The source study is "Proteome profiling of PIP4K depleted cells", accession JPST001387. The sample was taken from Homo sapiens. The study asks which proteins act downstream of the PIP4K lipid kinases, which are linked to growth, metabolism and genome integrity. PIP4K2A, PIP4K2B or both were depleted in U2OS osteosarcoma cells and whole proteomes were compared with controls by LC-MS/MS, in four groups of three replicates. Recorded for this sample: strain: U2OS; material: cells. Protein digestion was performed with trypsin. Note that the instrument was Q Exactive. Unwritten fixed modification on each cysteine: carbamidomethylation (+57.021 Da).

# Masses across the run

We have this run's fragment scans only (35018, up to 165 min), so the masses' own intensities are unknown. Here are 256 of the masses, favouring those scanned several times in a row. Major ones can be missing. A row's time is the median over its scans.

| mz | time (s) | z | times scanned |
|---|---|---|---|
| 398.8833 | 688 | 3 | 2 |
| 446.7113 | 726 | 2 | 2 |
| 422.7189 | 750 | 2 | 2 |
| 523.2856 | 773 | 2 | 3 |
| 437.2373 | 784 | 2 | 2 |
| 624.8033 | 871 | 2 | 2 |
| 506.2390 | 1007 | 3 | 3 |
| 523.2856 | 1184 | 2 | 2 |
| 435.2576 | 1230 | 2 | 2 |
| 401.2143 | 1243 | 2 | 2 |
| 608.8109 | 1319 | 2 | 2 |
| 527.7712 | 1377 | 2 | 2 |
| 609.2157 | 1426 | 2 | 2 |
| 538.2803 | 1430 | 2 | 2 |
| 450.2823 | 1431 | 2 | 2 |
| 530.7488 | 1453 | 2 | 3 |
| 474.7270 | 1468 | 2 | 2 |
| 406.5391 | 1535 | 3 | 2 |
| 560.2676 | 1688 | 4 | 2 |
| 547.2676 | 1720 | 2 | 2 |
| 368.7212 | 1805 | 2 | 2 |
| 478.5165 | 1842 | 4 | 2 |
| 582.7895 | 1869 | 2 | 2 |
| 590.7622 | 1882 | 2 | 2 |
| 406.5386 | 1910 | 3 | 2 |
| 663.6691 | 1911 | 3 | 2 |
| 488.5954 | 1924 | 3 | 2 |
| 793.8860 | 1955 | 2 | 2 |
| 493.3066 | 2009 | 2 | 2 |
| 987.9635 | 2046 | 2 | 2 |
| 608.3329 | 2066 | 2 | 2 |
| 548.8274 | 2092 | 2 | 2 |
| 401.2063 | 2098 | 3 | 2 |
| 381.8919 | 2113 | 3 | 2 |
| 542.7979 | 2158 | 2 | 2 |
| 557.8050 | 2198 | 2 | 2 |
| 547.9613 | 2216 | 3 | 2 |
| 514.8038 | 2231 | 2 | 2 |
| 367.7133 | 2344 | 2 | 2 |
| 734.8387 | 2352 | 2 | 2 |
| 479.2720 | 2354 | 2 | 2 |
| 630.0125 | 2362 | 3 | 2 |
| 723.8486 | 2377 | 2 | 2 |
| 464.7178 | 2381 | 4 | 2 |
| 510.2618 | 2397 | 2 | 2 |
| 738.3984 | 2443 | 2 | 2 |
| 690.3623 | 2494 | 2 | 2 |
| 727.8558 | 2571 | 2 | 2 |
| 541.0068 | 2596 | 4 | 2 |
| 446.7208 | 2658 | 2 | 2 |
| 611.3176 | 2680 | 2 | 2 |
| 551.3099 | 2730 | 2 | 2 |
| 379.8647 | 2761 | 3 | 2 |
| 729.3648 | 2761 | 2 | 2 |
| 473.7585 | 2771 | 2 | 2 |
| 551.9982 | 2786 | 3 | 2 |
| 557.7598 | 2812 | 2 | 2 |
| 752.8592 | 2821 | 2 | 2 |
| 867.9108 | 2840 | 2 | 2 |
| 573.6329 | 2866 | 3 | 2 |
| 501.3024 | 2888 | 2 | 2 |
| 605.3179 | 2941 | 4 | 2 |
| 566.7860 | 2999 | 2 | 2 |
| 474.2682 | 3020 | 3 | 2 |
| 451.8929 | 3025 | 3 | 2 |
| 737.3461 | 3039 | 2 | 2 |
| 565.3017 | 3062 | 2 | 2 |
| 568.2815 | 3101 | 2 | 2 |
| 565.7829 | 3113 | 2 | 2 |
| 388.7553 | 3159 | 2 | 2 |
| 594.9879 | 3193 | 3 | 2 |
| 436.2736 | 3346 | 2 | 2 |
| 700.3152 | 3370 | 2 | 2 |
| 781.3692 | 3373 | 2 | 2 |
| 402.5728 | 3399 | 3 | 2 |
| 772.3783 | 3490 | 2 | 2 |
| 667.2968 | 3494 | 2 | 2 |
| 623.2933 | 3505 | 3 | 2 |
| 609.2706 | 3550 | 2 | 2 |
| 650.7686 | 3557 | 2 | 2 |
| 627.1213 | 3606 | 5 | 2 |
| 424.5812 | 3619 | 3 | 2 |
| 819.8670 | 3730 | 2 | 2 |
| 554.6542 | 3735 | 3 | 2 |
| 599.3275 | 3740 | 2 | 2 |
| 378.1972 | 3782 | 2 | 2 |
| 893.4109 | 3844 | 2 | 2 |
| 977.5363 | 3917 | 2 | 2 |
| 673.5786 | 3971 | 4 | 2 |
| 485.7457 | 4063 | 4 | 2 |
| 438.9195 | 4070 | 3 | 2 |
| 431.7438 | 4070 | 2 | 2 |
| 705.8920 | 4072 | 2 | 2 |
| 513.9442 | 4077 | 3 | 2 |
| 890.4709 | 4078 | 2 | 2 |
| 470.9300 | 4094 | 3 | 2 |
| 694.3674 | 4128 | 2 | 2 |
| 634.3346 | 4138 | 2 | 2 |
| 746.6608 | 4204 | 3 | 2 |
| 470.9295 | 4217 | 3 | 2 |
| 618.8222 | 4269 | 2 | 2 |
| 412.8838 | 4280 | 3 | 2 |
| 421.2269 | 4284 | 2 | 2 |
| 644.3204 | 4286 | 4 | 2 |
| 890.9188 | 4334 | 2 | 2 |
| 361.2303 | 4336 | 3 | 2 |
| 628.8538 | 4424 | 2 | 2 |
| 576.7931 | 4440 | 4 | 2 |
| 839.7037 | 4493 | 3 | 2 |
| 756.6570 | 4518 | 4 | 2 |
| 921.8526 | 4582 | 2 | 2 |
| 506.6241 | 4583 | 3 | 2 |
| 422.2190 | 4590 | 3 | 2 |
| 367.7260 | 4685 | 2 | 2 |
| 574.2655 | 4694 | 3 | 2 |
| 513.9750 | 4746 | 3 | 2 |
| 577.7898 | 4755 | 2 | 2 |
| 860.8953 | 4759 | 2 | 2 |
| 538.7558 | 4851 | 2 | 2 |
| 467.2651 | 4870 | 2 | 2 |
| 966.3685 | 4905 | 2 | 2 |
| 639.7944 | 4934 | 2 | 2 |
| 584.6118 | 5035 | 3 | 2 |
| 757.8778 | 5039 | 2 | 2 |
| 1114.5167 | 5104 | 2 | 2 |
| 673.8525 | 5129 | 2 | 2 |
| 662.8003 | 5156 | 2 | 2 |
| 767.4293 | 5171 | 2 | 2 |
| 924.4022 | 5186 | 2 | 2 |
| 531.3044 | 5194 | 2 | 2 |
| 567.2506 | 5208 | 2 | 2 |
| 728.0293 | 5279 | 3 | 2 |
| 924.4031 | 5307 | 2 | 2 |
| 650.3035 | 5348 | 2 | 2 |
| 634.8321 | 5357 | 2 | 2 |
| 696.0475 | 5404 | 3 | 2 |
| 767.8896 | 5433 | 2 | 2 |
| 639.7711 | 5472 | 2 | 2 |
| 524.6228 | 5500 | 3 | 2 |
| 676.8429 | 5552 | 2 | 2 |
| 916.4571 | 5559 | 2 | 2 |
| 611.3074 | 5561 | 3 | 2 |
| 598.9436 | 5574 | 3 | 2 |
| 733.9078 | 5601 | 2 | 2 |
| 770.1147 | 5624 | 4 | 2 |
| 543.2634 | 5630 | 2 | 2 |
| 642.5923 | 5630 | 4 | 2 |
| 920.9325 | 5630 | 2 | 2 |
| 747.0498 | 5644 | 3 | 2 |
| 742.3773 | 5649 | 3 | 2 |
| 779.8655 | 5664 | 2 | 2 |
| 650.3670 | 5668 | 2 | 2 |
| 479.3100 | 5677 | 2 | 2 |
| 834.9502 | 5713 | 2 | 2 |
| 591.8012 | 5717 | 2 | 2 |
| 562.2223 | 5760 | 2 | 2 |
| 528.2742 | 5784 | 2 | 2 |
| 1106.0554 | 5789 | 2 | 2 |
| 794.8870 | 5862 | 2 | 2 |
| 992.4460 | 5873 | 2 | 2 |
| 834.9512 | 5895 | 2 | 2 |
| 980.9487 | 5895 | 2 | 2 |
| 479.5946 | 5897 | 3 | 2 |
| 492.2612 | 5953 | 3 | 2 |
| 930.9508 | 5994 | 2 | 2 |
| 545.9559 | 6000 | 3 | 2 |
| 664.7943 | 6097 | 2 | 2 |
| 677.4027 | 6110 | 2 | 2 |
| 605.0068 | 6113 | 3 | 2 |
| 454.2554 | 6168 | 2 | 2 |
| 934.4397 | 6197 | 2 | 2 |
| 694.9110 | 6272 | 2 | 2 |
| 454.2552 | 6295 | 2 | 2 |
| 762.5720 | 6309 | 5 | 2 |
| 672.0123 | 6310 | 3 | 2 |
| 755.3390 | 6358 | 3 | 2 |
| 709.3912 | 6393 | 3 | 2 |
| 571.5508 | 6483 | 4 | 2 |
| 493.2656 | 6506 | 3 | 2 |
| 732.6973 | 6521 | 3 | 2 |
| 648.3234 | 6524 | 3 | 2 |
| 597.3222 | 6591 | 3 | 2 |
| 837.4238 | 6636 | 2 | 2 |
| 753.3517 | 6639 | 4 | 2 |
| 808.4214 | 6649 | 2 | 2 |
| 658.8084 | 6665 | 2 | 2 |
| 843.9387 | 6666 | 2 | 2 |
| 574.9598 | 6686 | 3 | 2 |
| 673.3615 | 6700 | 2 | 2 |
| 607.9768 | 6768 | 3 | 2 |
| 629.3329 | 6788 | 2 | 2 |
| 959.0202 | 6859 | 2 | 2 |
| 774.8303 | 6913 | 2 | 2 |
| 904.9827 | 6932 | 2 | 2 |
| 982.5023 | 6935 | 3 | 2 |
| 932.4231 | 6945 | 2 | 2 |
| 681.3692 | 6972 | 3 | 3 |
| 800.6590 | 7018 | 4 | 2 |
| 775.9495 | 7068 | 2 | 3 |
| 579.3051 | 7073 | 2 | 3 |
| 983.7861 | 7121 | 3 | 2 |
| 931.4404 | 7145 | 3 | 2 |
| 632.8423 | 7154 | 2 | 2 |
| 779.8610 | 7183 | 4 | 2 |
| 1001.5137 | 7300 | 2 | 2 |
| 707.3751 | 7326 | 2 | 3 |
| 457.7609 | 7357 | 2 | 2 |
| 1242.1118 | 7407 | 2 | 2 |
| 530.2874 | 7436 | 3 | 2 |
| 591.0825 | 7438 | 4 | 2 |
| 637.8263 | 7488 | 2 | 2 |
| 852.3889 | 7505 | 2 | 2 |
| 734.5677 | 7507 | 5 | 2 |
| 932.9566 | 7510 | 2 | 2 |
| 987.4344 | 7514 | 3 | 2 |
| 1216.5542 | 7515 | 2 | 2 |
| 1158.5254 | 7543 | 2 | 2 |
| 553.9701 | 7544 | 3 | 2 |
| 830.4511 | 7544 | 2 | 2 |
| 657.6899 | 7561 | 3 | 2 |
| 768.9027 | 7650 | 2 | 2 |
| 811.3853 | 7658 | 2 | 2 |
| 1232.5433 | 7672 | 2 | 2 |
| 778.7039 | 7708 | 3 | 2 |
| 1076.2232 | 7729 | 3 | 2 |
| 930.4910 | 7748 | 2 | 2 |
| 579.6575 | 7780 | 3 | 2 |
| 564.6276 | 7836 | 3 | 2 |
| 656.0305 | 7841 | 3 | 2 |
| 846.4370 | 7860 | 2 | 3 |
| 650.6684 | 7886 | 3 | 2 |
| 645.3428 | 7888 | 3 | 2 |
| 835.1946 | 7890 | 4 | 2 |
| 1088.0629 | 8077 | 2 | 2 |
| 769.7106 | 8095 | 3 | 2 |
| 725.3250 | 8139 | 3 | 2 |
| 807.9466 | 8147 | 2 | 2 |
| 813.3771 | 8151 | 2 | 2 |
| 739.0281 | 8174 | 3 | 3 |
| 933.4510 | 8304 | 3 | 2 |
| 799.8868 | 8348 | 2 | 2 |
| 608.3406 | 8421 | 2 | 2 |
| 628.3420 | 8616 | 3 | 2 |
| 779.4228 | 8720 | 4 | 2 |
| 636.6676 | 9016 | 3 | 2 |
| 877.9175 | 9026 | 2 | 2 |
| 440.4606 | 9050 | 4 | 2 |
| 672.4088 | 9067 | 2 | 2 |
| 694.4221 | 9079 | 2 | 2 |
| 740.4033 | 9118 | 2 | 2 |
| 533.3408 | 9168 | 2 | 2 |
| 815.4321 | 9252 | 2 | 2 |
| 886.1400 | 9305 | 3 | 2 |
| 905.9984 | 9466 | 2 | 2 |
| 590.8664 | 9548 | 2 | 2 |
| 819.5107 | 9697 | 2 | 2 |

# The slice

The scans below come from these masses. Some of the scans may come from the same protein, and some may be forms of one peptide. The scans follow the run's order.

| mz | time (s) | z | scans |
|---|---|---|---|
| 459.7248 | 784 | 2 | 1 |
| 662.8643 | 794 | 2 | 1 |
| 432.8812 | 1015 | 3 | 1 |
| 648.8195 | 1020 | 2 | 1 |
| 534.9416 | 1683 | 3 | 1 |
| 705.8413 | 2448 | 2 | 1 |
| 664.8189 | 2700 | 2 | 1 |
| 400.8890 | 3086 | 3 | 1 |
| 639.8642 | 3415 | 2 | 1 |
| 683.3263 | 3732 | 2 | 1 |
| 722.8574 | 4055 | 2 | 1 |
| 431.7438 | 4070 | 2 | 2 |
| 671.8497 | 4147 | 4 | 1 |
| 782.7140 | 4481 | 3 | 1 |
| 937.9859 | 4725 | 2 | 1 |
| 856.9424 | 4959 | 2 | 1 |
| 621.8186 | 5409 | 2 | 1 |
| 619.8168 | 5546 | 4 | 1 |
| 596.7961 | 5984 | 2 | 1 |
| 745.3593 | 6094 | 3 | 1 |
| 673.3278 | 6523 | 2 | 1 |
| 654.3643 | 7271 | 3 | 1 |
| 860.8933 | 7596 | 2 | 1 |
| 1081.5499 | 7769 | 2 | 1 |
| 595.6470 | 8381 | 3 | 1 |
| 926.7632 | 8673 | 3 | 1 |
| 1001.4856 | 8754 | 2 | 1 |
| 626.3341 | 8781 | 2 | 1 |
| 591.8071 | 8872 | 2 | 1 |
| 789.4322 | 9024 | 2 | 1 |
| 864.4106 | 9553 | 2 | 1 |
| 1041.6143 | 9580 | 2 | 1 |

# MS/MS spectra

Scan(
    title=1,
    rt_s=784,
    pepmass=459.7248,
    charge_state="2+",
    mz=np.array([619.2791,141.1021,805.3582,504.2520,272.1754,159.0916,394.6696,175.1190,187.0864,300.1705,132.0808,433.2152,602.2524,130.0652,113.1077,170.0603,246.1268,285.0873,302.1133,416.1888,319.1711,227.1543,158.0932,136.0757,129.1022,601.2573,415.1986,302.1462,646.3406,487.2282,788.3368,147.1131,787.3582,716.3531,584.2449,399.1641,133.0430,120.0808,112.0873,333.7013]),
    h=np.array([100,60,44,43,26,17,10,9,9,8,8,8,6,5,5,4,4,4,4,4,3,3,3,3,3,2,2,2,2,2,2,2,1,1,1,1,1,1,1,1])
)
Fragment matches:
112.0873	imm R-NH3
158.0932	y1-NH3
159.0916	imm W
175.1190	y1
272.1754	a2
300.1705	b2
302.1133	internal WD
302.1462	y3-NH3
319.1711	y3
394.6696	y7-NH3(2+)
415.1986	b3
416.1888	y4-NH3
433.2152	y4
487.2282	y5-NH3
504.2520	y5
602.2524	y6-NH3
619.2791	y6
788.3368	y7-NH3
805.3582	y7
Candidate peptides:
#1 IWDANGSR 99%
Protein: Thymidylate synthase (TYMS, P04818)

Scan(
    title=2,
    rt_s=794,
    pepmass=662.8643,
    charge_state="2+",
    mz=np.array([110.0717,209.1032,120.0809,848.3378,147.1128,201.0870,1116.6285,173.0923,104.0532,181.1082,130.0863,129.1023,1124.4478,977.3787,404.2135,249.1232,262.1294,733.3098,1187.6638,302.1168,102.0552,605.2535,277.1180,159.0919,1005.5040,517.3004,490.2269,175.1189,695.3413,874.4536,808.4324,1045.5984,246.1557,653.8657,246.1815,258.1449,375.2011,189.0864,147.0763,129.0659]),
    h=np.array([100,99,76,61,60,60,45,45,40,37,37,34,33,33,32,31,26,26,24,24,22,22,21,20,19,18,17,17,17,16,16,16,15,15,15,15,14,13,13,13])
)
Fragment matches:
102.0552	imm E
110.0717	imm H
129.0659	internal GA
129.1023	y1-H2O
130.0863	y1-NH3
147.1128	y1
173.0923	internal AE-CO
181.1082	a2
189.0864	internal ST
201.0870	internal AE
209.1032	b2
258.1449	y2-H2O
262.1294	b3-H2O
404.2135	y4
517.3004	y5
653.8657	precursor-H2O(2+)
695.3413	b7
808.4324	b8
1045.5984	y10
1116.6285	y11
1187.6638	y12
Candidate peptides:
#1 HAASTVQILGAEK 99%
Protein: Nucleolar protein 58 (NOP58, Q9Y2X3)

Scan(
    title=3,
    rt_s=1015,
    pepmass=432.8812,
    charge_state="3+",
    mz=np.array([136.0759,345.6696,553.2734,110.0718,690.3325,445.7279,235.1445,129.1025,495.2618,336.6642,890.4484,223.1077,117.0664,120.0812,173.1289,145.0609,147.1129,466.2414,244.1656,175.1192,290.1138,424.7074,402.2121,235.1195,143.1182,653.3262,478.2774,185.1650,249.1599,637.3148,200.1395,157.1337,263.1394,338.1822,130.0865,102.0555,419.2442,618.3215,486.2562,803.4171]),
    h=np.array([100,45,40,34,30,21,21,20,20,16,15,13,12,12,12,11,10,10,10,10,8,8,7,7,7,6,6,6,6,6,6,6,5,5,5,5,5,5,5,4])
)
Fragment matches:
110.0718	imm H
117.0664	a2
120.0812	imm F
136.0759	imm Y
145.0609	b2
175.1192	y1
235.1445	internal YV-CO
263.1394	internal YV
290.1138	b3-H2O
336.6642	y6-H2O(2+)
338.1822	internal SIH
345.6696	y6(2+)
402.2121	y7(2+)
445.7279	y8(2+)
466.2414	y4
486.2562	y9-H2O(2+)
495.2618	y9(2+)
553.2734	y5
690.3325	y6
803.4171	y7
890.4484	y8
Candidate peptides:
#1 GSYVSIHSSGFR 99%
Protein: Spliceosome RNA helicase DDX39B (DDX39B, Q13838) (or a close relative)

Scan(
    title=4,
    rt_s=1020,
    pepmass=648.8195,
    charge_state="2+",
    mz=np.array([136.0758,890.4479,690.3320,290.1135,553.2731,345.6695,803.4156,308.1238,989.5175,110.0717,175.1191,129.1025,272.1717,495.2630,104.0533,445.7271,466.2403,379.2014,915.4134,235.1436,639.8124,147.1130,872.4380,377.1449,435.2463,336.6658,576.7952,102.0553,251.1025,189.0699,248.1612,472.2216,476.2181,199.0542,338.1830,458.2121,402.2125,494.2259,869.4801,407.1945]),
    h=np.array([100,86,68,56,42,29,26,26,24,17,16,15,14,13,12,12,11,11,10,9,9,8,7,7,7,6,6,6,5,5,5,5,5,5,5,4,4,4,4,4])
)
The same neutral mass as scan 3, at another charge and at about the same time. Recurring here: scan 3's y5, y6, y6(2+), y7, y7(2+), y8, y8(2+) and y9(2+).
Fragment matches:
110.0717	imm H
136.0758	imm Y
175.1191	y1
251.1025	internal SY
290.1135	b3-H2O
308.1238	b3
336.6658	y6-H2O(2+)
338.1830	internal SIH
345.6695	y6(2+)
402.2125	y7(2+)
407.1945	b4
445.7271	y8(2+)
466.2403	y4
476.2181	b5-H2O
494.2259	b5
495.2630	y9(2+)
553.2731	y5
576.7952	y10(2+)
639.8124	precursor-H2O(2+)
690.3320	y6
803.4156	y7
872.4380	y8-H2O
890.4479	y8
989.5175	y9
Candidate peptides:
#1 GSYVSIHSSGFR 99%
Protein: Spliceosome RNA helicase DDX39B (DDX39B, Q13838) (or a close relative)

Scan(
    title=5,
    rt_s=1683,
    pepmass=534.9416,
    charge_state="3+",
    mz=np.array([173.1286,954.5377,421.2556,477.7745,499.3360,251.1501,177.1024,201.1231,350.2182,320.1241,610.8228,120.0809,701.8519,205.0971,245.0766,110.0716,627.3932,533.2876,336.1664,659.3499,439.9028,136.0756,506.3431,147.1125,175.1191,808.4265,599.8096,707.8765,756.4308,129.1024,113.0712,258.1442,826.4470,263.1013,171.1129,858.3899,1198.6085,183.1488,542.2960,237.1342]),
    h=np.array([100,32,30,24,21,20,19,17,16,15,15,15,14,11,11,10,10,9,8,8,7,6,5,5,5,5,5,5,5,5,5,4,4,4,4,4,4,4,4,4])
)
Fragment matches:
120.0809	imm F
129.1024	y1-H2O
147.1125	y1
171.1129	internal LG
173.1286	a2
177.1024	internal GF-CO
201.1231	b2
205.0971	internal GF
245.0766	internal DE
258.1442	b3
263.1013	internal FD
320.1241	internal GFD
477.7745	y8(2+)
499.3360	y4
533.2876	y9-H2O(2+)
542.2960	y9(2+)
599.8096	y10(2+)
627.3932	y5
701.8519	y12(2+)
756.4308	y6
954.5377	y8
1198.6085	y10
Candidate peptides:
#1 SLGFDEPTEQPVRK 99%
Protein: Jupiter microtubule associated homolog 1 (JPT1, Q9UK76)

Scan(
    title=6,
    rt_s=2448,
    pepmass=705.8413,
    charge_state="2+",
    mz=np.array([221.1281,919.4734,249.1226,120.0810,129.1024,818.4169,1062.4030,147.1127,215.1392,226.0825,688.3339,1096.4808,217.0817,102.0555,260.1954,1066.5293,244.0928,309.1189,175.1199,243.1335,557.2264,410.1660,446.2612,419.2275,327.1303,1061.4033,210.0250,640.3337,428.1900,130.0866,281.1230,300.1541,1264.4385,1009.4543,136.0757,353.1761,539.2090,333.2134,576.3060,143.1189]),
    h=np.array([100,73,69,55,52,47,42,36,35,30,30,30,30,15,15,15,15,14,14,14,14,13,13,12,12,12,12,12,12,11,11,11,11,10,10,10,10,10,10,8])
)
Fragment matches:
102.0555	a1
120.0810	imm F
129.1024	y1-H2O
130.0866	y1-NH3
147.1127	y1
226.0825	b2-H2O
244.0928	b2
327.1303	b3-H2O
333.2134	y3
353.1761	y6(2+)
576.3060	y5
688.3339	b6-H2O
818.4169	y7
919.4734	y8
1066.5293	y9
Candidate peptides:
#1 ENTFTIENESVK 99%
Protein: Elongator complex protein 2 (ELP2, Q6IA86)

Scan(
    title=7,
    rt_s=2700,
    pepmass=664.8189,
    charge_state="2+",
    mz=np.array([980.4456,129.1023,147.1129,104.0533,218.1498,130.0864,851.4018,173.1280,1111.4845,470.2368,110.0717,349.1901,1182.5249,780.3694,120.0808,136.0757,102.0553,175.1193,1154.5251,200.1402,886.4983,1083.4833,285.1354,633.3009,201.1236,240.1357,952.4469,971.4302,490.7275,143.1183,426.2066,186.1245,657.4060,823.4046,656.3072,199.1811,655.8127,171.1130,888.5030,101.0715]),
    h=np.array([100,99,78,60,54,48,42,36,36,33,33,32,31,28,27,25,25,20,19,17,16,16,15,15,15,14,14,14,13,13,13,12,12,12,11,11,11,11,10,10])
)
Fragment matches:
102.0553	imm E
104.0533	imm M
120.0808	imm F
129.1023	y1-H2O
130.0864	y1-NH3
136.0757	imm Y
147.1129	y1
200.1402	y2-H2O
201.1236	y2-NH3
218.1498	y2
349.1901	y3
426.2066	b7(2+)
470.2368	b4
490.7275	b8(2+)
633.3009	b5
655.8127	precursor-H2O(2+)
656.3072	precursor-NH3(2+)
780.3694	b6
823.4046	a7
851.4018	b7
952.4469	a8
980.4456	b8
1111.4845	b9
1154.5251	y10-H2O
1182.5249	b10
Candidate peptides:
#1 RPTDYFAEMAK 99%
Protein: Probable rRNA-processing protein EBP2 (EBNA1BP2, Q99848)

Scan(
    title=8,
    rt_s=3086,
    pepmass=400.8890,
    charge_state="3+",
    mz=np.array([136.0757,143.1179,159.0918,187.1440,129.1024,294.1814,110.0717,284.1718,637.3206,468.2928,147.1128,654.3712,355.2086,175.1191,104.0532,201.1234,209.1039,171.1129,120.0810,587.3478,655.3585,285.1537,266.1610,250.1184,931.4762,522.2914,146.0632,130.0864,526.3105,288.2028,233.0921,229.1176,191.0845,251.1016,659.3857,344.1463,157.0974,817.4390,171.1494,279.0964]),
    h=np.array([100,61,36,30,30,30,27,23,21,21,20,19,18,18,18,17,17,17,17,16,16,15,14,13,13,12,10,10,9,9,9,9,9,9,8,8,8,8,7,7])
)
Fragment matches:
110.0717	imm H
129.1024	a2
130.0864	y1-NH3
136.0757	imm Y
143.1179	internal GI-CO
147.1128	y1
157.0974	b2
159.0918	imm W
171.1129	internal GI
209.1039	internal AH
266.1610	y2-H2O
284.1718	y2
285.1537	internal GIN
355.2086	y3
468.2928	y4
654.3712	y5
817.4390	y6
931.4762	y7
Candidate peptides:
#1 VGINYWLAHK 99%
Protein: Alpha-lactalbumin (LALBA, P00711, Bos taurus), a common contaminant

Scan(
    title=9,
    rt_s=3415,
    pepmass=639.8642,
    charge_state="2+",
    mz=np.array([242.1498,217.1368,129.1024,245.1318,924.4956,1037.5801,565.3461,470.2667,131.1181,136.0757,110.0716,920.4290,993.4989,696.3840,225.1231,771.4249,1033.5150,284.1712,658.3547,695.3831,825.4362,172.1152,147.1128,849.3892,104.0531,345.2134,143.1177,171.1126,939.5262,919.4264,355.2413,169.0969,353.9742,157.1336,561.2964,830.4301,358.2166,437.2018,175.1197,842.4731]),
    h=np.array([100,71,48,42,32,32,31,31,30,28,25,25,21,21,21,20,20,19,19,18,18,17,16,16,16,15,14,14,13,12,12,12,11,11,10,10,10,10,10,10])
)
Fragment matches:
104.0531	imm M
110.0716	imm H
129.1024	y1-H2O
147.1128	y1
225.1231	b2-NH3
242.1498	b2
284.1712	y2
565.3461	y5
696.3840	y6
924.4956	y8
1037.5801	y9
Candidate peptides:
#1 LQIVEMPLAHK 99%
Protein: Serpin H1 (SERPINH1, P50454)

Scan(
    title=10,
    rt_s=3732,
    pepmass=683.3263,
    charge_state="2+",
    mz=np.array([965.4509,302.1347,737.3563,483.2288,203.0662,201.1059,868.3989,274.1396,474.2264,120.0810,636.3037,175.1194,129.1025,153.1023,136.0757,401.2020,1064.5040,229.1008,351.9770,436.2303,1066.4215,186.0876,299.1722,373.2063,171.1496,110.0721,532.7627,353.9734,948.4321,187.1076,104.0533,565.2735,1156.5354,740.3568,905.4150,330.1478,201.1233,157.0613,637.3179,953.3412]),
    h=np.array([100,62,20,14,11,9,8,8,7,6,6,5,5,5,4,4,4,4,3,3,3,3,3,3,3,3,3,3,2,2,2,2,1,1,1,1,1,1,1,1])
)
Fragment matches:
104.0533	imm M
120.0810	imm F
175.1194	y1
201.1059	internal PM-CO
203.0662	b2
229.1008	internal PM
274.1396	a3
302.1347	b3
330.1478	internal PMT
373.2063	a4
401.2020	b4
436.2303	y3
474.2264	y8-H2O(2+)
483.2288	y8(2+)
532.7627	y9(2+)
565.2735	y4
636.3037	y5
737.3563	y6
868.3989	y7
948.4321	y8-NH3
965.4509	y8
Candidate peptides:
#1 SDVVPMTAENFR 99%
Protein: Peptidyl-prolyl cis-trans isomerase E (PPIE, Q9UNP9)

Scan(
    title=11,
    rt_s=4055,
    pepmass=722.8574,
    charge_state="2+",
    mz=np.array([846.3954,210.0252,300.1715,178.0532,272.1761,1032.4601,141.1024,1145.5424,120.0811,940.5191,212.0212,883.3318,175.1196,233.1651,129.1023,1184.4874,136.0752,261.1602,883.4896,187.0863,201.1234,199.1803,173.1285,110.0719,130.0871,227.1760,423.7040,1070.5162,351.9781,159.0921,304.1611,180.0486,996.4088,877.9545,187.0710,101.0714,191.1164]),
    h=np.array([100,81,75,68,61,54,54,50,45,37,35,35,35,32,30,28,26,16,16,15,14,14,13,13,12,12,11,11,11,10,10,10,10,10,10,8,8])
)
Fragment matches:
159.0921	imm W
175.1196	y1
272.1761	a2
300.1715	b2
423.7040	y8(2+)
846.3954	y8
1032.4601	y10
1145.5424	y11
Candidate peptides:
#1 LWLGEPEGTATDR 90%
Protein: Peroxisomal targeting signal 1 receptor (PEX5, P50542)

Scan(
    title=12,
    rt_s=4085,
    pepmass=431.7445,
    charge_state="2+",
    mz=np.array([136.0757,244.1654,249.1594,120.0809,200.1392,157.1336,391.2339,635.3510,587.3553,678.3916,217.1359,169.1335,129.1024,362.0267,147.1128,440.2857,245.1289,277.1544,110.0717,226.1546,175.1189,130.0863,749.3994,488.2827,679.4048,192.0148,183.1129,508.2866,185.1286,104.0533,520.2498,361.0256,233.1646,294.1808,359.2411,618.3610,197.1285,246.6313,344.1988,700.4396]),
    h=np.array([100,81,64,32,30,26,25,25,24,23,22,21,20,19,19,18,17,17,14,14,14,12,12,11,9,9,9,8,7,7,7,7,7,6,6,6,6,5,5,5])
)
Fragment matches:
104.0533	imm M
120.0809	imm F
129.1024	y1-H2O
130.0863	y1-NH3
147.1128	y1
217.1359	a2
245.1289	b2
277.1544	y2-NH3
294.1808	y2
391.2339	y3
618.3610	y5
749.3994	y6
Candidate peptides:
#1 IMNLPFK 99%
Protein: RNA-binding protein 12B (RBM12B, Q8IXT5)

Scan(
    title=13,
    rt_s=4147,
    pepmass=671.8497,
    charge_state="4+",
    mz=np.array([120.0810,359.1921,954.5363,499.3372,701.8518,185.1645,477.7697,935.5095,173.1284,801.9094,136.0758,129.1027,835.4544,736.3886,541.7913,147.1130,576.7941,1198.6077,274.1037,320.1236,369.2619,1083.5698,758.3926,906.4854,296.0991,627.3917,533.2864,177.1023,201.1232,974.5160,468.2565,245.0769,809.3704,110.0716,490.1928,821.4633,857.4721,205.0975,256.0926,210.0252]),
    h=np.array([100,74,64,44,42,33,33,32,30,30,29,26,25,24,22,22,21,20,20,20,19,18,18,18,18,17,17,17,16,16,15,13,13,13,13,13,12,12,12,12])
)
Compared with scan 5, this peptide measures about 1081.57 Da heavier. Shared peaks include scan 5's y1, y4, y5, y8, y8(2+), y10 and y12(2+).
Fragment matches:
120.0810	imm F
129.1027	y1-H2O
147.1130	y1
173.1284	internal SL-CO
177.1023	internal GF-CO
185.1645	a2
201.1232	internal SL
205.0975	internal GF
245.0769	internal DE
320.1236	internal GFD
369.2619	b3
468.2565	b10(2+)
477.7697	y8(2+)
499.3372	y4
541.7913	b11(2+)
576.7941	b12-NH3(2+)
627.3917	y5
701.8518	y12(2+)
758.3926	y13(2+)
801.9094	y14(2+)
821.4633	b9
935.5095	b10
954.5363	y8
1083.5698	y9
1198.6077	y10
Candidate peptides:
#1 VLRPPGGGSNFSLGFDEPTEQPVRK 99%
Protein: Jupiter microtubule associated homolog 1 (JPT1, Q9UK76)

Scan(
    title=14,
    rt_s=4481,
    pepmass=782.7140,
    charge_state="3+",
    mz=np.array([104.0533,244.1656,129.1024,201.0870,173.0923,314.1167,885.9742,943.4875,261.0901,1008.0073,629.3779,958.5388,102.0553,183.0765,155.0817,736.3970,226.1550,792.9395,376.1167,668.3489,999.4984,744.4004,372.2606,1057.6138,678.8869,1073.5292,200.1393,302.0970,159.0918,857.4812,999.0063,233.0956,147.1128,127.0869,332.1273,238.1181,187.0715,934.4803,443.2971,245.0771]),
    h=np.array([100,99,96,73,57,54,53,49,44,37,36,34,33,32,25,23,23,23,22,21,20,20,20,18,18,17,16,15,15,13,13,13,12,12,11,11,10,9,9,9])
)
Fragment matches:
102.0553	a1
104.0533	imm M
129.1024	y1-H2O
147.1128	y1
159.0918	imm W
173.0923	a2
183.0765	b2-H2O
187.0715	internal GE
200.1393	internal AK
201.0870	b2
226.1550	y2-H2O
233.0956	internal ME-CO
244.1656	y2
245.0771	internal ED
261.0901	internal ME
302.0970	internal EDG
314.1167	b3-H2O
332.1273	b3
372.2606	y3
376.1167	internal MED
443.2971	y4
629.3779	y5
678.8869	y12(2+)
736.3970	y13(2+)
744.4004	y6
792.9395	y14(2+)
857.4812	y7
885.9742	y16(2+)
934.4803	y17-H2O(2+)
943.4875	y17(2+)
958.5388	y8
999.0063	y18-H2O(2+)
999.4984	y18-NH3(2+)
1008.0073	y18(2+)
1057.6138	y9
1073.5292	y19(2+)
Candidate peptides:
#1 EAMEDGEIDGNKVTLDWAKPK 99%
Protein: Nucleolin (NCL, P19338)

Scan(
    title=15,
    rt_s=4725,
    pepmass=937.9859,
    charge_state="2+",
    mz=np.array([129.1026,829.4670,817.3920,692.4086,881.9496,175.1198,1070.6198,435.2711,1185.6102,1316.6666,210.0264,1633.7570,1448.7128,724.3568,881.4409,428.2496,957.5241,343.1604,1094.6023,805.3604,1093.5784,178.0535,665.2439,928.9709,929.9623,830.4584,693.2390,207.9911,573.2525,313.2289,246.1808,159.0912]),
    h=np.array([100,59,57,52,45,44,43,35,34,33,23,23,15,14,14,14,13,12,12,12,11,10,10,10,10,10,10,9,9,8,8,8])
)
Fragment matches:
175.1198	y1
428.2496	b4
435.2711	y3
692.4086	y6
724.3568	y12(2+)
805.3604	b7
817.3920	y14(2+)
829.4670	y7
881.4409	y15(2+)
928.9709	precursor-H2O(2+)
957.5241	y8
1070.6198	y9
1316.6666	y11
Candidate peptides:
#1 LKGEMMDLQHGSLFLR 99%
Protein: L-lactate dehydrogenase A chain (LDHA, P00338)

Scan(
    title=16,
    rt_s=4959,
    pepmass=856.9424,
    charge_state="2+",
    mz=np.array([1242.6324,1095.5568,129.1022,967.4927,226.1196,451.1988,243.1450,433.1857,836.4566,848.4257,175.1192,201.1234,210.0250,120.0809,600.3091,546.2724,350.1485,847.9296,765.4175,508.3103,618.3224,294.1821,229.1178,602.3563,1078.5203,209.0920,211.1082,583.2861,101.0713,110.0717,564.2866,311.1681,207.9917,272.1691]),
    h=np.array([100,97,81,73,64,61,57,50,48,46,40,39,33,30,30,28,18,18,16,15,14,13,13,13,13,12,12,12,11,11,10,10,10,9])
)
Fragment matches:
101.0713	imm Q
120.0809	imm F
175.1192	y1
201.1234	a2
211.1082	b2-H2O
229.1178	b2
243.1450	internal NK
600.3091	b5-H2O
602.3563	y5
618.3224	b5
765.4175	y6
836.4566	y7
847.9296	precursor-H2O(2+)
848.4257	precursor-NH3(2+)
967.4927	y8
1078.5203	y9-NH3
1095.5568	y9
1242.6324	y10
Candidate peptides:
#1 EVNKFQMAYSNLLR 99%
Protein: Signal recognition particle 14 kDa protein (SRP14, P37108)

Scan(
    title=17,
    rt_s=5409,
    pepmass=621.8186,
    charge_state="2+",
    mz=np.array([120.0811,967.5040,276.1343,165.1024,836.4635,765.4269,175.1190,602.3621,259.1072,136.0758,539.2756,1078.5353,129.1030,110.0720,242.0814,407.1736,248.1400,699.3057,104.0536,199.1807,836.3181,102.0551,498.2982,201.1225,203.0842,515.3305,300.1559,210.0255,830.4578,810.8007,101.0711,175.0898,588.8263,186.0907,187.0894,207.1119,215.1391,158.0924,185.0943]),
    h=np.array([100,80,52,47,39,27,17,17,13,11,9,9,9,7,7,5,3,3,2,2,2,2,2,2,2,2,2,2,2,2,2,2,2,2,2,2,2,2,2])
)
Against scan 16, this peptide measures about 470.25 Da lighter. The peaks in common include scan 16's y1, y5, y6, y7 and y8.
Fragment matches:
101.0711	imm Q
104.0536	imm M
120.0811	imm F
136.0758	imm Y
158.0924	y1-NH3
175.0898	internal MA-CO
175.1190	y1
203.0842	internal MA
248.1400	a2
259.1072	b2-NH3
276.1343	b2
407.1736	b3
515.3305	y4
539.2756	y9-H2O(2+)
602.3621	y5
765.4269	y6
836.4635	y7
967.5040	y8
1078.5353	y9-NH3
Candidate peptides:
#1 FQMAYSNLLR 99%
Protein: Signal recognition particle 14 kDa protein (SRP14, P37108)

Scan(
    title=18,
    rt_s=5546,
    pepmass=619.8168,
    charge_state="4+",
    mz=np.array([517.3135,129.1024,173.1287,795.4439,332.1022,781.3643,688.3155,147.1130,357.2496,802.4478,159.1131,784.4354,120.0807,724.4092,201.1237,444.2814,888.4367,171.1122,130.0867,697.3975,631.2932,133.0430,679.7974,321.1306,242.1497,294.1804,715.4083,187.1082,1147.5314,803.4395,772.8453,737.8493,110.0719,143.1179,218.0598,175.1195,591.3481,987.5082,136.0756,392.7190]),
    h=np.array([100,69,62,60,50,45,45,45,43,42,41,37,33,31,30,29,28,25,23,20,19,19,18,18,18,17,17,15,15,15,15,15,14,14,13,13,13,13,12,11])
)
Fragment matches:
110.0719	imm H
120.0807	imm F
129.1024	y1-H2O
130.0867	y1-NH3
133.0430	imm C(cam)
143.1179	internal GI-CO
147.1130	y1
159.1131	internal SV-CO
171.1122	internal GI
173.1287	internal SI-CO
187.1082	internal SV
201.1237	internal SI
242.1497	internal GIA
357.2496	y3
392.7190	b8-H2O(2+)
444.2814	y4
517.3135	b5
591.3481	y5
631.2932	y10(2+)
679.7974	y11-NH3(2+)
688.3155	y11(2+)
697.3975	b7-H2O
715.4083	b7
737.8493	y12(2+)
772.8453	y13-NH3(2+)
781.3643	y13(2+)
784.4354	b8-H2O
802.4478	b8
888.4367	y7
987.5082	y8
1147.5314	y9
Candidate peptides:
#1 KGIAFPTSISVNNCVCHFSPLK 99%
Protein: Proliferation-associated protein 2G4 (PA2G4, Q9UQ80)

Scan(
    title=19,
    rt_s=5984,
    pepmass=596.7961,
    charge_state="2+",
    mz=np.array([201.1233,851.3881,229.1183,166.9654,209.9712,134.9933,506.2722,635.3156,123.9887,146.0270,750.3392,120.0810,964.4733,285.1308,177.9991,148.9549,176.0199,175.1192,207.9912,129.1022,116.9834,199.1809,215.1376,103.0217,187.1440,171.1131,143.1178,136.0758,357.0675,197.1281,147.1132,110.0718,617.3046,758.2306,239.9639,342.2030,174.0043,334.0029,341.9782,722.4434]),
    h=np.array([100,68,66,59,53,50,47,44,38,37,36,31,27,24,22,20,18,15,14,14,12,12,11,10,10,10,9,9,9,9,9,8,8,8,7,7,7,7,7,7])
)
Fragment matches:
120.0810	imm F
175.1192	y1
187.1440	internal LT-CO
197.1281	internal LT-H2O
201.1233	a2
215.1376	internal LT
229.1183	b2
342.2030	b3
506.2722	y4
617.3046	y5-H2O
635.3156	y5
750.3392	y6
851.3881	y7
964.4733	y8
Candidate peptides:
#1 DLLTDEPFSR 99%
Protein: RING-type E3 ubiquitin-protein ligase PPIL2 (PPIL2, Q13356)

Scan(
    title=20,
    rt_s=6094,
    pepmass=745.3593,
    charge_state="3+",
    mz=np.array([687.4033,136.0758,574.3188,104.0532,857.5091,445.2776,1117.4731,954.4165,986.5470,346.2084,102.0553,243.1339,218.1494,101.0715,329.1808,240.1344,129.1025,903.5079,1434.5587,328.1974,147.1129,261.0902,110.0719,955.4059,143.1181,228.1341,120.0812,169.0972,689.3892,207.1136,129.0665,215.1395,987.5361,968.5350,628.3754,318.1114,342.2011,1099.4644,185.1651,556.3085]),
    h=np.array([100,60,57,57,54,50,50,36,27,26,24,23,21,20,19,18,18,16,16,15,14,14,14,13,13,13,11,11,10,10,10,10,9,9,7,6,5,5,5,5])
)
Fragment matches:
101.0715	a2
102.0553	imm E
104.0532	imm M
110.0719	imm H
129.0665	b2
129.1025	y1-H2O
136.0758	imm Y
147.1129	y1
215.1395	internal LT
218.1494	y2
228.1341	internal VQ
243.1339	internal EL
261.0902	internal ME
318.1114	internal MEG
328.1974	y3-H2O
329.1808	y3-NH3
342.2011	internal LEV
346.2084	y3
445.2776	y4
556.3085	y5-H2O
574.3188	y5
687.4033	y6
857.5091	y8
954.4165	b9
968.5350	y9-H2O
986.5470	y9
1099.4644	b10-H2O
1117.4731	b10
Candidate peptides:
#1 GATELTHEDYMEGILEVQAK 99%
Protein: 26S proteasome regulatory subunit 6A (PSMC3, P17980)

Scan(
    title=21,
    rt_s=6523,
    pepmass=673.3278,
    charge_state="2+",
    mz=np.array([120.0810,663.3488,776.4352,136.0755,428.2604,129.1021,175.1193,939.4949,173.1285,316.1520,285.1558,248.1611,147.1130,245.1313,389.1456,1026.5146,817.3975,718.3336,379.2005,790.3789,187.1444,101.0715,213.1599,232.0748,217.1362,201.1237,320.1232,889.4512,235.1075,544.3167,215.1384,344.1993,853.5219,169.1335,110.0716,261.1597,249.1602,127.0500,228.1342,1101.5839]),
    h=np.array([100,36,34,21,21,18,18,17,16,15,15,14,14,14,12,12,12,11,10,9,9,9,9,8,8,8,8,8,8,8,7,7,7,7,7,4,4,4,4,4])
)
Fragment matches:
120.0810	imm F
129.1021	y1-H2O
136.0755	imm Y
147.1130	y1
217.1362	internal LM-CO
228.1342	internal NL
235.1075	internal FS
245.1313	internal LM
248.1611	y2
285.1558	internal IGN
320.1232	b3
379.2005	y3
389.1456	b4-H2O
663.3488	y6
776.4352	y7
939.4949	y8
1026.5146	y9
Candidate peptides:
#1 GDFSYIGNLMTK 99%
Protein: Condensin complex subunit 3 (NCAPG, Q9BPX3)

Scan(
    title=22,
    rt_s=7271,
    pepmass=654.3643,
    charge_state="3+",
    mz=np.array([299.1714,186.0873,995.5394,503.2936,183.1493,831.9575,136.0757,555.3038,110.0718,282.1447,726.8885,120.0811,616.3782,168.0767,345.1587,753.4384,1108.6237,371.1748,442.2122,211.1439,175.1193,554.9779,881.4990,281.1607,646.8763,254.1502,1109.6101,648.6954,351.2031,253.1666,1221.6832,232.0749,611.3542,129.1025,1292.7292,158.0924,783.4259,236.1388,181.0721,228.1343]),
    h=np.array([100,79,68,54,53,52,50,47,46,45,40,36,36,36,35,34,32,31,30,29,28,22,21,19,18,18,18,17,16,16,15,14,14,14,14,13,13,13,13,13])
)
Fragment matches:
110.0718	imm H
158.0924	a2
168.0767	b2-H2O
175.1193	y1
183.1493	internal IP-CO
186.0873	b2
211.1439	internal IP
228.1343	internal IN
232.0749	internal CA
281.1607	b3-H2O
282.1447	b3-NH3
299.1714	b3
345.1587	internal LCA
371.1748	internal PLC
442.2122	internal PLCA
503.2936	y5
554.9779	y15(3+)
611.3542	y11(2+)
616.3782	y6
646.8763	y12(2+)
648.6954	precursor-NH3(3+)
726.8885	y13(2+)
753.4384	y7
783.4259	y14(2+)
831.9575	y15(2+)
881.4990	y8
995.5394	y9
1108.6237	y10
1292.7292	y12
Candidate peptides:
#1 QGIPLCALINQHLSGLAR 99%
Protein: Phosducin-like protein 3 (PDCL3, Q9H2J4)

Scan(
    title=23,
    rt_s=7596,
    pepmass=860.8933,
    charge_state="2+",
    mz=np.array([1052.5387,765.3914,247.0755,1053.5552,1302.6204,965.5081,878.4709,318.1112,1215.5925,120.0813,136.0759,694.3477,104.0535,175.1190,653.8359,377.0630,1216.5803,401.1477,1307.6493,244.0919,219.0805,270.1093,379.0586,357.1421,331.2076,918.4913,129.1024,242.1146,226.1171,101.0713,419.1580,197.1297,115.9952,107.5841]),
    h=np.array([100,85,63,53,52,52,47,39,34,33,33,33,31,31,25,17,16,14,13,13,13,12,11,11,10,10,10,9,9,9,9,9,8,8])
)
Fragment matches:
104.0535	imm M
120.0813	imm F
136.0759	imm Y
175.1190	y1
219.0805	a2
247.0755	b2
318.1112	b3
331.2076	y3
401.1477	b4-H2O
419.1580	b4
694.3477	y6
765.3914	y7
878.4709	y8
965.5081	y9
1052.5387	y10
1215.5925	y11
1302.6204	y12
Candidate peptides:
#1 MDATSYSSIASEFGVR 99%
Protein: Protein disulfide-isomerase TMX3 (TMX3, Q96JJ7)

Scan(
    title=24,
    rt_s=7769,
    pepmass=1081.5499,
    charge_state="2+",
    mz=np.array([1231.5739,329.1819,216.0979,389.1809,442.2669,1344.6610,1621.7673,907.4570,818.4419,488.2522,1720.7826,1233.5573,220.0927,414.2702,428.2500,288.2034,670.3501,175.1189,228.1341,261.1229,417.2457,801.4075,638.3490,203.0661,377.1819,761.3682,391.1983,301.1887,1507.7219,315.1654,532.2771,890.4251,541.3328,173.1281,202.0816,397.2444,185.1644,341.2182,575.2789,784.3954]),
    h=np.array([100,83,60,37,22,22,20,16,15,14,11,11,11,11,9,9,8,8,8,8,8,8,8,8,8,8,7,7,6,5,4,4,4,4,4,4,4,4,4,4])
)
Fragment matches:
175.1189	y1
216.0979	b2
228.1341	internal NL
288.2034	y2
301.1887	a3
329.1819	b3
341.2182	internal NLI
377.1819	internal VNY
391.1983	internal NYL
414.2702	a4
417.2457	y3
442.2669	b4
488.2522	internal NYLP
532.2771	y4
541.3328	b5
638.3490	b6-NH3
801.4075	b7-NH3
818.4419	b7
1231.5739	y10
1344.6610	y11
1507.7219	y12
1621.7673	y13
Candidate peptides:
#1 TNLIVNYLPQNMTQDELR 99%
Protein: ELAV-like protein 1 (ELAVL1, Q15717)

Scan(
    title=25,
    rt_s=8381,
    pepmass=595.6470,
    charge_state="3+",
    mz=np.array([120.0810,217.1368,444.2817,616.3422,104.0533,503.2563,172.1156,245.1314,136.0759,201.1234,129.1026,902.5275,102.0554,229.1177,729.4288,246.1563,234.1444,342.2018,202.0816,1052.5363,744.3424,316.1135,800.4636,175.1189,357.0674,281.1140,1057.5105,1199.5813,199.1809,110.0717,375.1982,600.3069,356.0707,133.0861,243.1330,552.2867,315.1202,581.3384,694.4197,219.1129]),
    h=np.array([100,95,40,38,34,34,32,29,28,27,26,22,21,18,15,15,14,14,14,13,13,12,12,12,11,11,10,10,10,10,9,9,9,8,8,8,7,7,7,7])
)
Fragment matches:
102.0554	imm E
104.0533	imm M
110.0717	imm H
120.0810	imm F
129.1026	y1-H2O
201.1234	internal LS
217.1368	a2
229.1177	internal LD
234.1444	y2
245.1314	b2
342.2018	internal LLD
444.2817	y4
581.3384	y5
600.3069	y10(2+)
694.4197	y6
1052.5363	y9
Candidate peptides:
#1 MLLDIFDENLHPLSK 99%
Protein: Cyclin-Y (CCNY, Q8ND76)

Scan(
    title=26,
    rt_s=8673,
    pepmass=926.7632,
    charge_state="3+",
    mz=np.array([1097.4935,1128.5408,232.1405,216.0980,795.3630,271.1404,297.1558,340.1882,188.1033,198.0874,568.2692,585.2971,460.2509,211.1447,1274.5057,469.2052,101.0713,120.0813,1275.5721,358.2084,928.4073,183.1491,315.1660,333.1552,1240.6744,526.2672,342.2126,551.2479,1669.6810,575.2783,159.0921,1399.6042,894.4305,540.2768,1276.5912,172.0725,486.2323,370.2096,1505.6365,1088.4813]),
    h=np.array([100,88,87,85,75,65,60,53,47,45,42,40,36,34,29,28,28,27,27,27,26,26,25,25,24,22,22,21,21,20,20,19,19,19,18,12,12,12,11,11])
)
Fragment matches:
120.0813	imm F
159.0921	imm W
172.0725	internal GN
183.1491	internal PL-CO
188.1033	a2
198.0874	b2-H2O
211.1447	internal PL
216.0980	b2
232.1405	y2
271.1404	internal VGN
297.1558	b3-H2O
315.1660	b3
340.1882	internal PLE
370.2096	internal VGNV
460.2509	y4
469.2052	b5-NH3
486.2323	b5
526.2672	internal PLEW
568.2692	b6-NH3
575.2783	y5
585.2971	b6
795.3630	y7
894.4305	y8
1088.4813	y18-H2O(2+)
1097.4935	y18(2+)
1128.5408	y10
Candidate peptides:
#1 NTVGNVPLEWYDDFPHVGYDLDGR 90%
Protein: Ribosome biogenesis protein BOP1 (BOP1, Q14137)

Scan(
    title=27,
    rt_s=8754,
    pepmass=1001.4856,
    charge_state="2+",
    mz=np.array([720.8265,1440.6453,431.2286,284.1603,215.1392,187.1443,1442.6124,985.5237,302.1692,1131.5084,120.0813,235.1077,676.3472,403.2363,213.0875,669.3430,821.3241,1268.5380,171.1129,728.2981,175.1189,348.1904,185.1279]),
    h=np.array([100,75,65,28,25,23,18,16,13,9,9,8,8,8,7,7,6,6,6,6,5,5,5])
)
Fragment matches:
120.0813	imm F
175.1189	y1
187.1443	a2
213.0875	internal PD
215.1392	b2
235.1077	internal SF
284.1603	b3-H2O
302.1692	b3
348.1904	internal ISF
431.2286	b4-H2O
669.3430	y5
720.8265	y12(2+)
1131.5084	y9
1440.6453	y12
Candidate peptides:
#1 TISFIPPDGEFELMSYR 90%
Protein: AP-1 complex subunit mu-1 (AP1M1, Q9BXS5)

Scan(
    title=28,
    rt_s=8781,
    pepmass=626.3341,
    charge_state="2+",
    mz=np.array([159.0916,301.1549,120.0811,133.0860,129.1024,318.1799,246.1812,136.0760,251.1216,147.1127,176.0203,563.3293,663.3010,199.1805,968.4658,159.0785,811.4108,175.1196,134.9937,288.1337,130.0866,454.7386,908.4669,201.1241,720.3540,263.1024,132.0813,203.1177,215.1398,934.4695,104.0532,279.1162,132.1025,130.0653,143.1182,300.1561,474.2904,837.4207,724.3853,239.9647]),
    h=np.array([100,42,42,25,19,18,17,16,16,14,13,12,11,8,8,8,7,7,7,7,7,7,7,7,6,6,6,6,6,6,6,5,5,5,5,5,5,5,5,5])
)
Fragment matches:
104.0532	imm M
120.0811	imm F
143.1182	a2
175.1196	y1
837.4207	y7
968.4658	y8
Candidate peptides:
#1 LGLMEMIAFAR 55%
Protein: Glycerol-3-phosphate dehydrogenase 1-like protein (GPD1L, Q8N335), if the peptide is right

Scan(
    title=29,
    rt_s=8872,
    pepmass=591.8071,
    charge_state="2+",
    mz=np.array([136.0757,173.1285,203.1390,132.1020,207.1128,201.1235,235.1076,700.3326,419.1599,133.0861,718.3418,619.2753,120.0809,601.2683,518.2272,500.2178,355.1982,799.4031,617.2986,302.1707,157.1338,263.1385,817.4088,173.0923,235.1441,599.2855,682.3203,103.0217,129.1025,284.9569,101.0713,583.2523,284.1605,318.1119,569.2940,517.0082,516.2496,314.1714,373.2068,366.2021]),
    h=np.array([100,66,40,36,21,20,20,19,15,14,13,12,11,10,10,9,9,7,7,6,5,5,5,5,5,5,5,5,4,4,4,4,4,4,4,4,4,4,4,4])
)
Fragment matches:
132.1020	y1
136.0757	imm Y
173.0923	internal TA
173.1285	a2
201.1235	b2
203.1390	y2
207.1128	internal YA-CO
235.1076	internal YA
235.1441	internal VY-CO
263.1385	internal VY
284.1605	b3-H2O
302.1707	b3
314.1714	internal DVV
318.1119	internal AMD
355.1982	b4-H2O
366.2021	y3
373.2068	b4
419.1599	internal TAMD
601.2683	b6-H2O
619.2753	b6
700.3326	b7-H2O
718.3418	b7
799.4031	b8-H2O
817.4088	b8
Candidate peptides:
#1 TVTAMDVVYAL 99%
Protein: Histone H4 (H4C1, P62805)

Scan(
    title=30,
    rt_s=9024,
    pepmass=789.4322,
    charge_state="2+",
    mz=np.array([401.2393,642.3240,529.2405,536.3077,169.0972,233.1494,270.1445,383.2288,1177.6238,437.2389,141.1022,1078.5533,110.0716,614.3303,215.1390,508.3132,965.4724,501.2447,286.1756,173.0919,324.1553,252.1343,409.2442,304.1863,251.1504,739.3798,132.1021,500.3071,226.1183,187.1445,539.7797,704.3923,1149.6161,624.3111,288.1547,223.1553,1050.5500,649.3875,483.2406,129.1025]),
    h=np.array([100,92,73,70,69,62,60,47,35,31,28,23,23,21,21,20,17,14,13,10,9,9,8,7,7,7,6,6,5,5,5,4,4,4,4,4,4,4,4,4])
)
Fragment matches:
110.0716	imm H
132.1021	y1
141.1022	internal PA-CO
169.0972	internal PA
173.0919	internal AT
215.1390	y2-H2O
223.1553	internal LH-CO
233.1494	y2
251.1504	internal LH
252.1343	internal PAT-H2O
270.1445	internal PAT
286.1756	y3-H2O
304.1863	y3
324.1553	internal PPE
383.2288	y4-H2O
401.2393	y4
437.2389	internal LPPE
483.2406	b8(2+)
500.3071	y5
501.2447	a4
529.2405	b4
536.3077	internal PPEIV
539.7797	b9(2+)
614.3303	a5
624.3111	b5-H2O
642.3240	b5
739.3798	b6
965.4724	b8
1078.5533	b9
1177.6238	b10
Candidate peptides:
#1 DYLHLPPEIVPATL 99%
Protein: Small ribosomal subunit protein eS10 (RPS10, P46783) (or a close relative)

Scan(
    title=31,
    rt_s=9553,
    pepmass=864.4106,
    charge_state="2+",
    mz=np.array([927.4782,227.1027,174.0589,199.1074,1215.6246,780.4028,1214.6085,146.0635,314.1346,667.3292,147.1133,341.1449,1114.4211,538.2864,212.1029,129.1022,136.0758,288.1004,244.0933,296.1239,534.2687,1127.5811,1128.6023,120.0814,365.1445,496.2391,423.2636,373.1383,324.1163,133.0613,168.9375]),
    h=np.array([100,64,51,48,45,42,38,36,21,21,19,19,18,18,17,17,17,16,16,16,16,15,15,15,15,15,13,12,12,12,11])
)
Fragment matches:
120.0814	imm F
129.1022	y1-H2O
136.0758	imm Y
146.0635	a1
147.1133	y1
174.0589	b1
199.1074	internal PE-CO
212.1029	internal NP
227.1027	internal PE
288.1004	b2
296.1239	internal PES-H2O
314.1346	internal PES
341.1449	internal NPE
423.2636	y3
538.2864	y4
667.3292	y5
780.4028	y6
927.4782	y7
1127.5811	y9
1214.6085	y10
Candidate peptides:
#1 [Acetyl]-MNPESSIFIEDYLK 99%
Protein: Apolipoprotein L2 (APOL2, Q9BQE5)

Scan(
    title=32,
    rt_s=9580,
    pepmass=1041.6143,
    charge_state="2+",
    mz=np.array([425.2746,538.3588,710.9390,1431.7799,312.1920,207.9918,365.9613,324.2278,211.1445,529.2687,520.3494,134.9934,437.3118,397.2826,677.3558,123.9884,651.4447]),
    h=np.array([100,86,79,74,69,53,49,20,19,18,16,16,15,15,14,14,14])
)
Fragment matches:
211.1445	internal PI
312.1920	b3
324.2278	internal PII
397.2826	a4
425.2746	b4
437.3118	internal PIII
520.3494	b5-H2O
538.3588	b5
651.4447	b6
677.3558	y6
1431.7799	y14
Candidate peptides:
#1 TPIIIIPAATTSLITMLNAK 90%
Protein: Parafibromin (CDC73, Q6P1J9)

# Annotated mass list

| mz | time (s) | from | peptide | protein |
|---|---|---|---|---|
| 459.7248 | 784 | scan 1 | IWDANGSR | TYMS |
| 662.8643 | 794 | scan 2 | HAASTVQILGAEK | NOP58 |
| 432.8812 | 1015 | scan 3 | GSYVSIHSSGFR | DDX39B (or a close relative) |
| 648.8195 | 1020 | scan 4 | GSYVSIHSSGFR | DDX39B (or a close relative) |
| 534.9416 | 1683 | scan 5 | SLGFDEPTEQPVRK | JPT1 |
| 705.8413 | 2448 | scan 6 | ENTFTIENESVK | ELP2 |
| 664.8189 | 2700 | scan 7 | RPTDYFAEMAK | EBNA1BP2 |
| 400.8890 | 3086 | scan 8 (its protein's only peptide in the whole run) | VGINYWLAHK | LALBA of Bos taurus, a contaminant (rests on one peptide) |
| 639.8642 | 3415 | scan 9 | LQIVEMPLAHK | SERPINH1 |
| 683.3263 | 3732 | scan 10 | SDVVPMTAENFR | PPIE |
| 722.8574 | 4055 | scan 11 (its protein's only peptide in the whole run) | LWLGEPEGTATDR | PEX5 (rests on one peptide) |
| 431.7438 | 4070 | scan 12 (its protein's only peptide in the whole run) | IMNLPFK | RBM12B (rests on one peptide) |
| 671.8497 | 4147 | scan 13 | VLRPPGGGSNFSLGFDEPTEQPVRK | JPT1 |
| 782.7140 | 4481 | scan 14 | EAMEDGEIDGNKVTLDWAKPK | NCL |
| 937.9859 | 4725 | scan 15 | LKGEMMDLQHGSLFLR | LDHA |
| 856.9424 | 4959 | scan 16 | EVNKFQMAYSNLLR | SRP14 |
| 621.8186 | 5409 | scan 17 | FQMAYSNLLR | SRP14 |
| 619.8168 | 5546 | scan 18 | KGIAFPTSISVNNCVCHFSPLK | PA2G4 |
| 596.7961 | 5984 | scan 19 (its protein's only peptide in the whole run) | DLLTDEPFSR | PPIL2 (rests on one peptide) |
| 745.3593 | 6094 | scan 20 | GATELTHEDYMEGILEVQAK | PSMC3 |
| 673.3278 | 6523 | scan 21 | GDFSYIGNLMTK | NCAPG |
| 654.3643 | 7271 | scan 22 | QGIPLCALINQHLSGLAR | PDCL3 |
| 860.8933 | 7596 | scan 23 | MDATSYSSIASEFGVR | TMX3 |
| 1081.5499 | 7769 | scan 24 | TNLIVNYLPQNMTQDELR | ELAVL1 |
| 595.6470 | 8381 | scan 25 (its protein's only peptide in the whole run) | MLLDIFDENLHPLSK | CCNY (rests on one peptide) |
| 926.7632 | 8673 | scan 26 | NTVGNVPLEWYDDFPHVGYDLDGR | BOP1 |
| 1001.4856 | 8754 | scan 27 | TISFIPPDGEFELMSYR | AP1M1 |
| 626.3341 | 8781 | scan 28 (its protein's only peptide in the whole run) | LGLMEMIAFAR (uncertain) | GPD1L, if the peptide is right (rests on one peptide) |
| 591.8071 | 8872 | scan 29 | TVTAMDVVYAL | H4C1 |
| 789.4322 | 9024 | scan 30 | DYLHLPPEIVPATL | RPS10 (or a close relative) |
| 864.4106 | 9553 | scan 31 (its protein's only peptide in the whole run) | [Acetyl]-MNPESSIFIEDYLK | APOL2 (rests on one peptide) |
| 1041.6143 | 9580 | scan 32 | TPIIIIPAATTSLITMLNAK | CDC73 |

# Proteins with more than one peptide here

- Scans 5 and 13: 2 peptides of Jupiter microtubule associated homolog 1 (JPT1, Q9UK76). These scans cover residues 20-44 of its 154 residues.
- Scans 16 and 17: 2 peptides of Signal recognition particle 14 kDa protein (SRP14, P37108). These scans cover residues 75-88 of its 136 residues.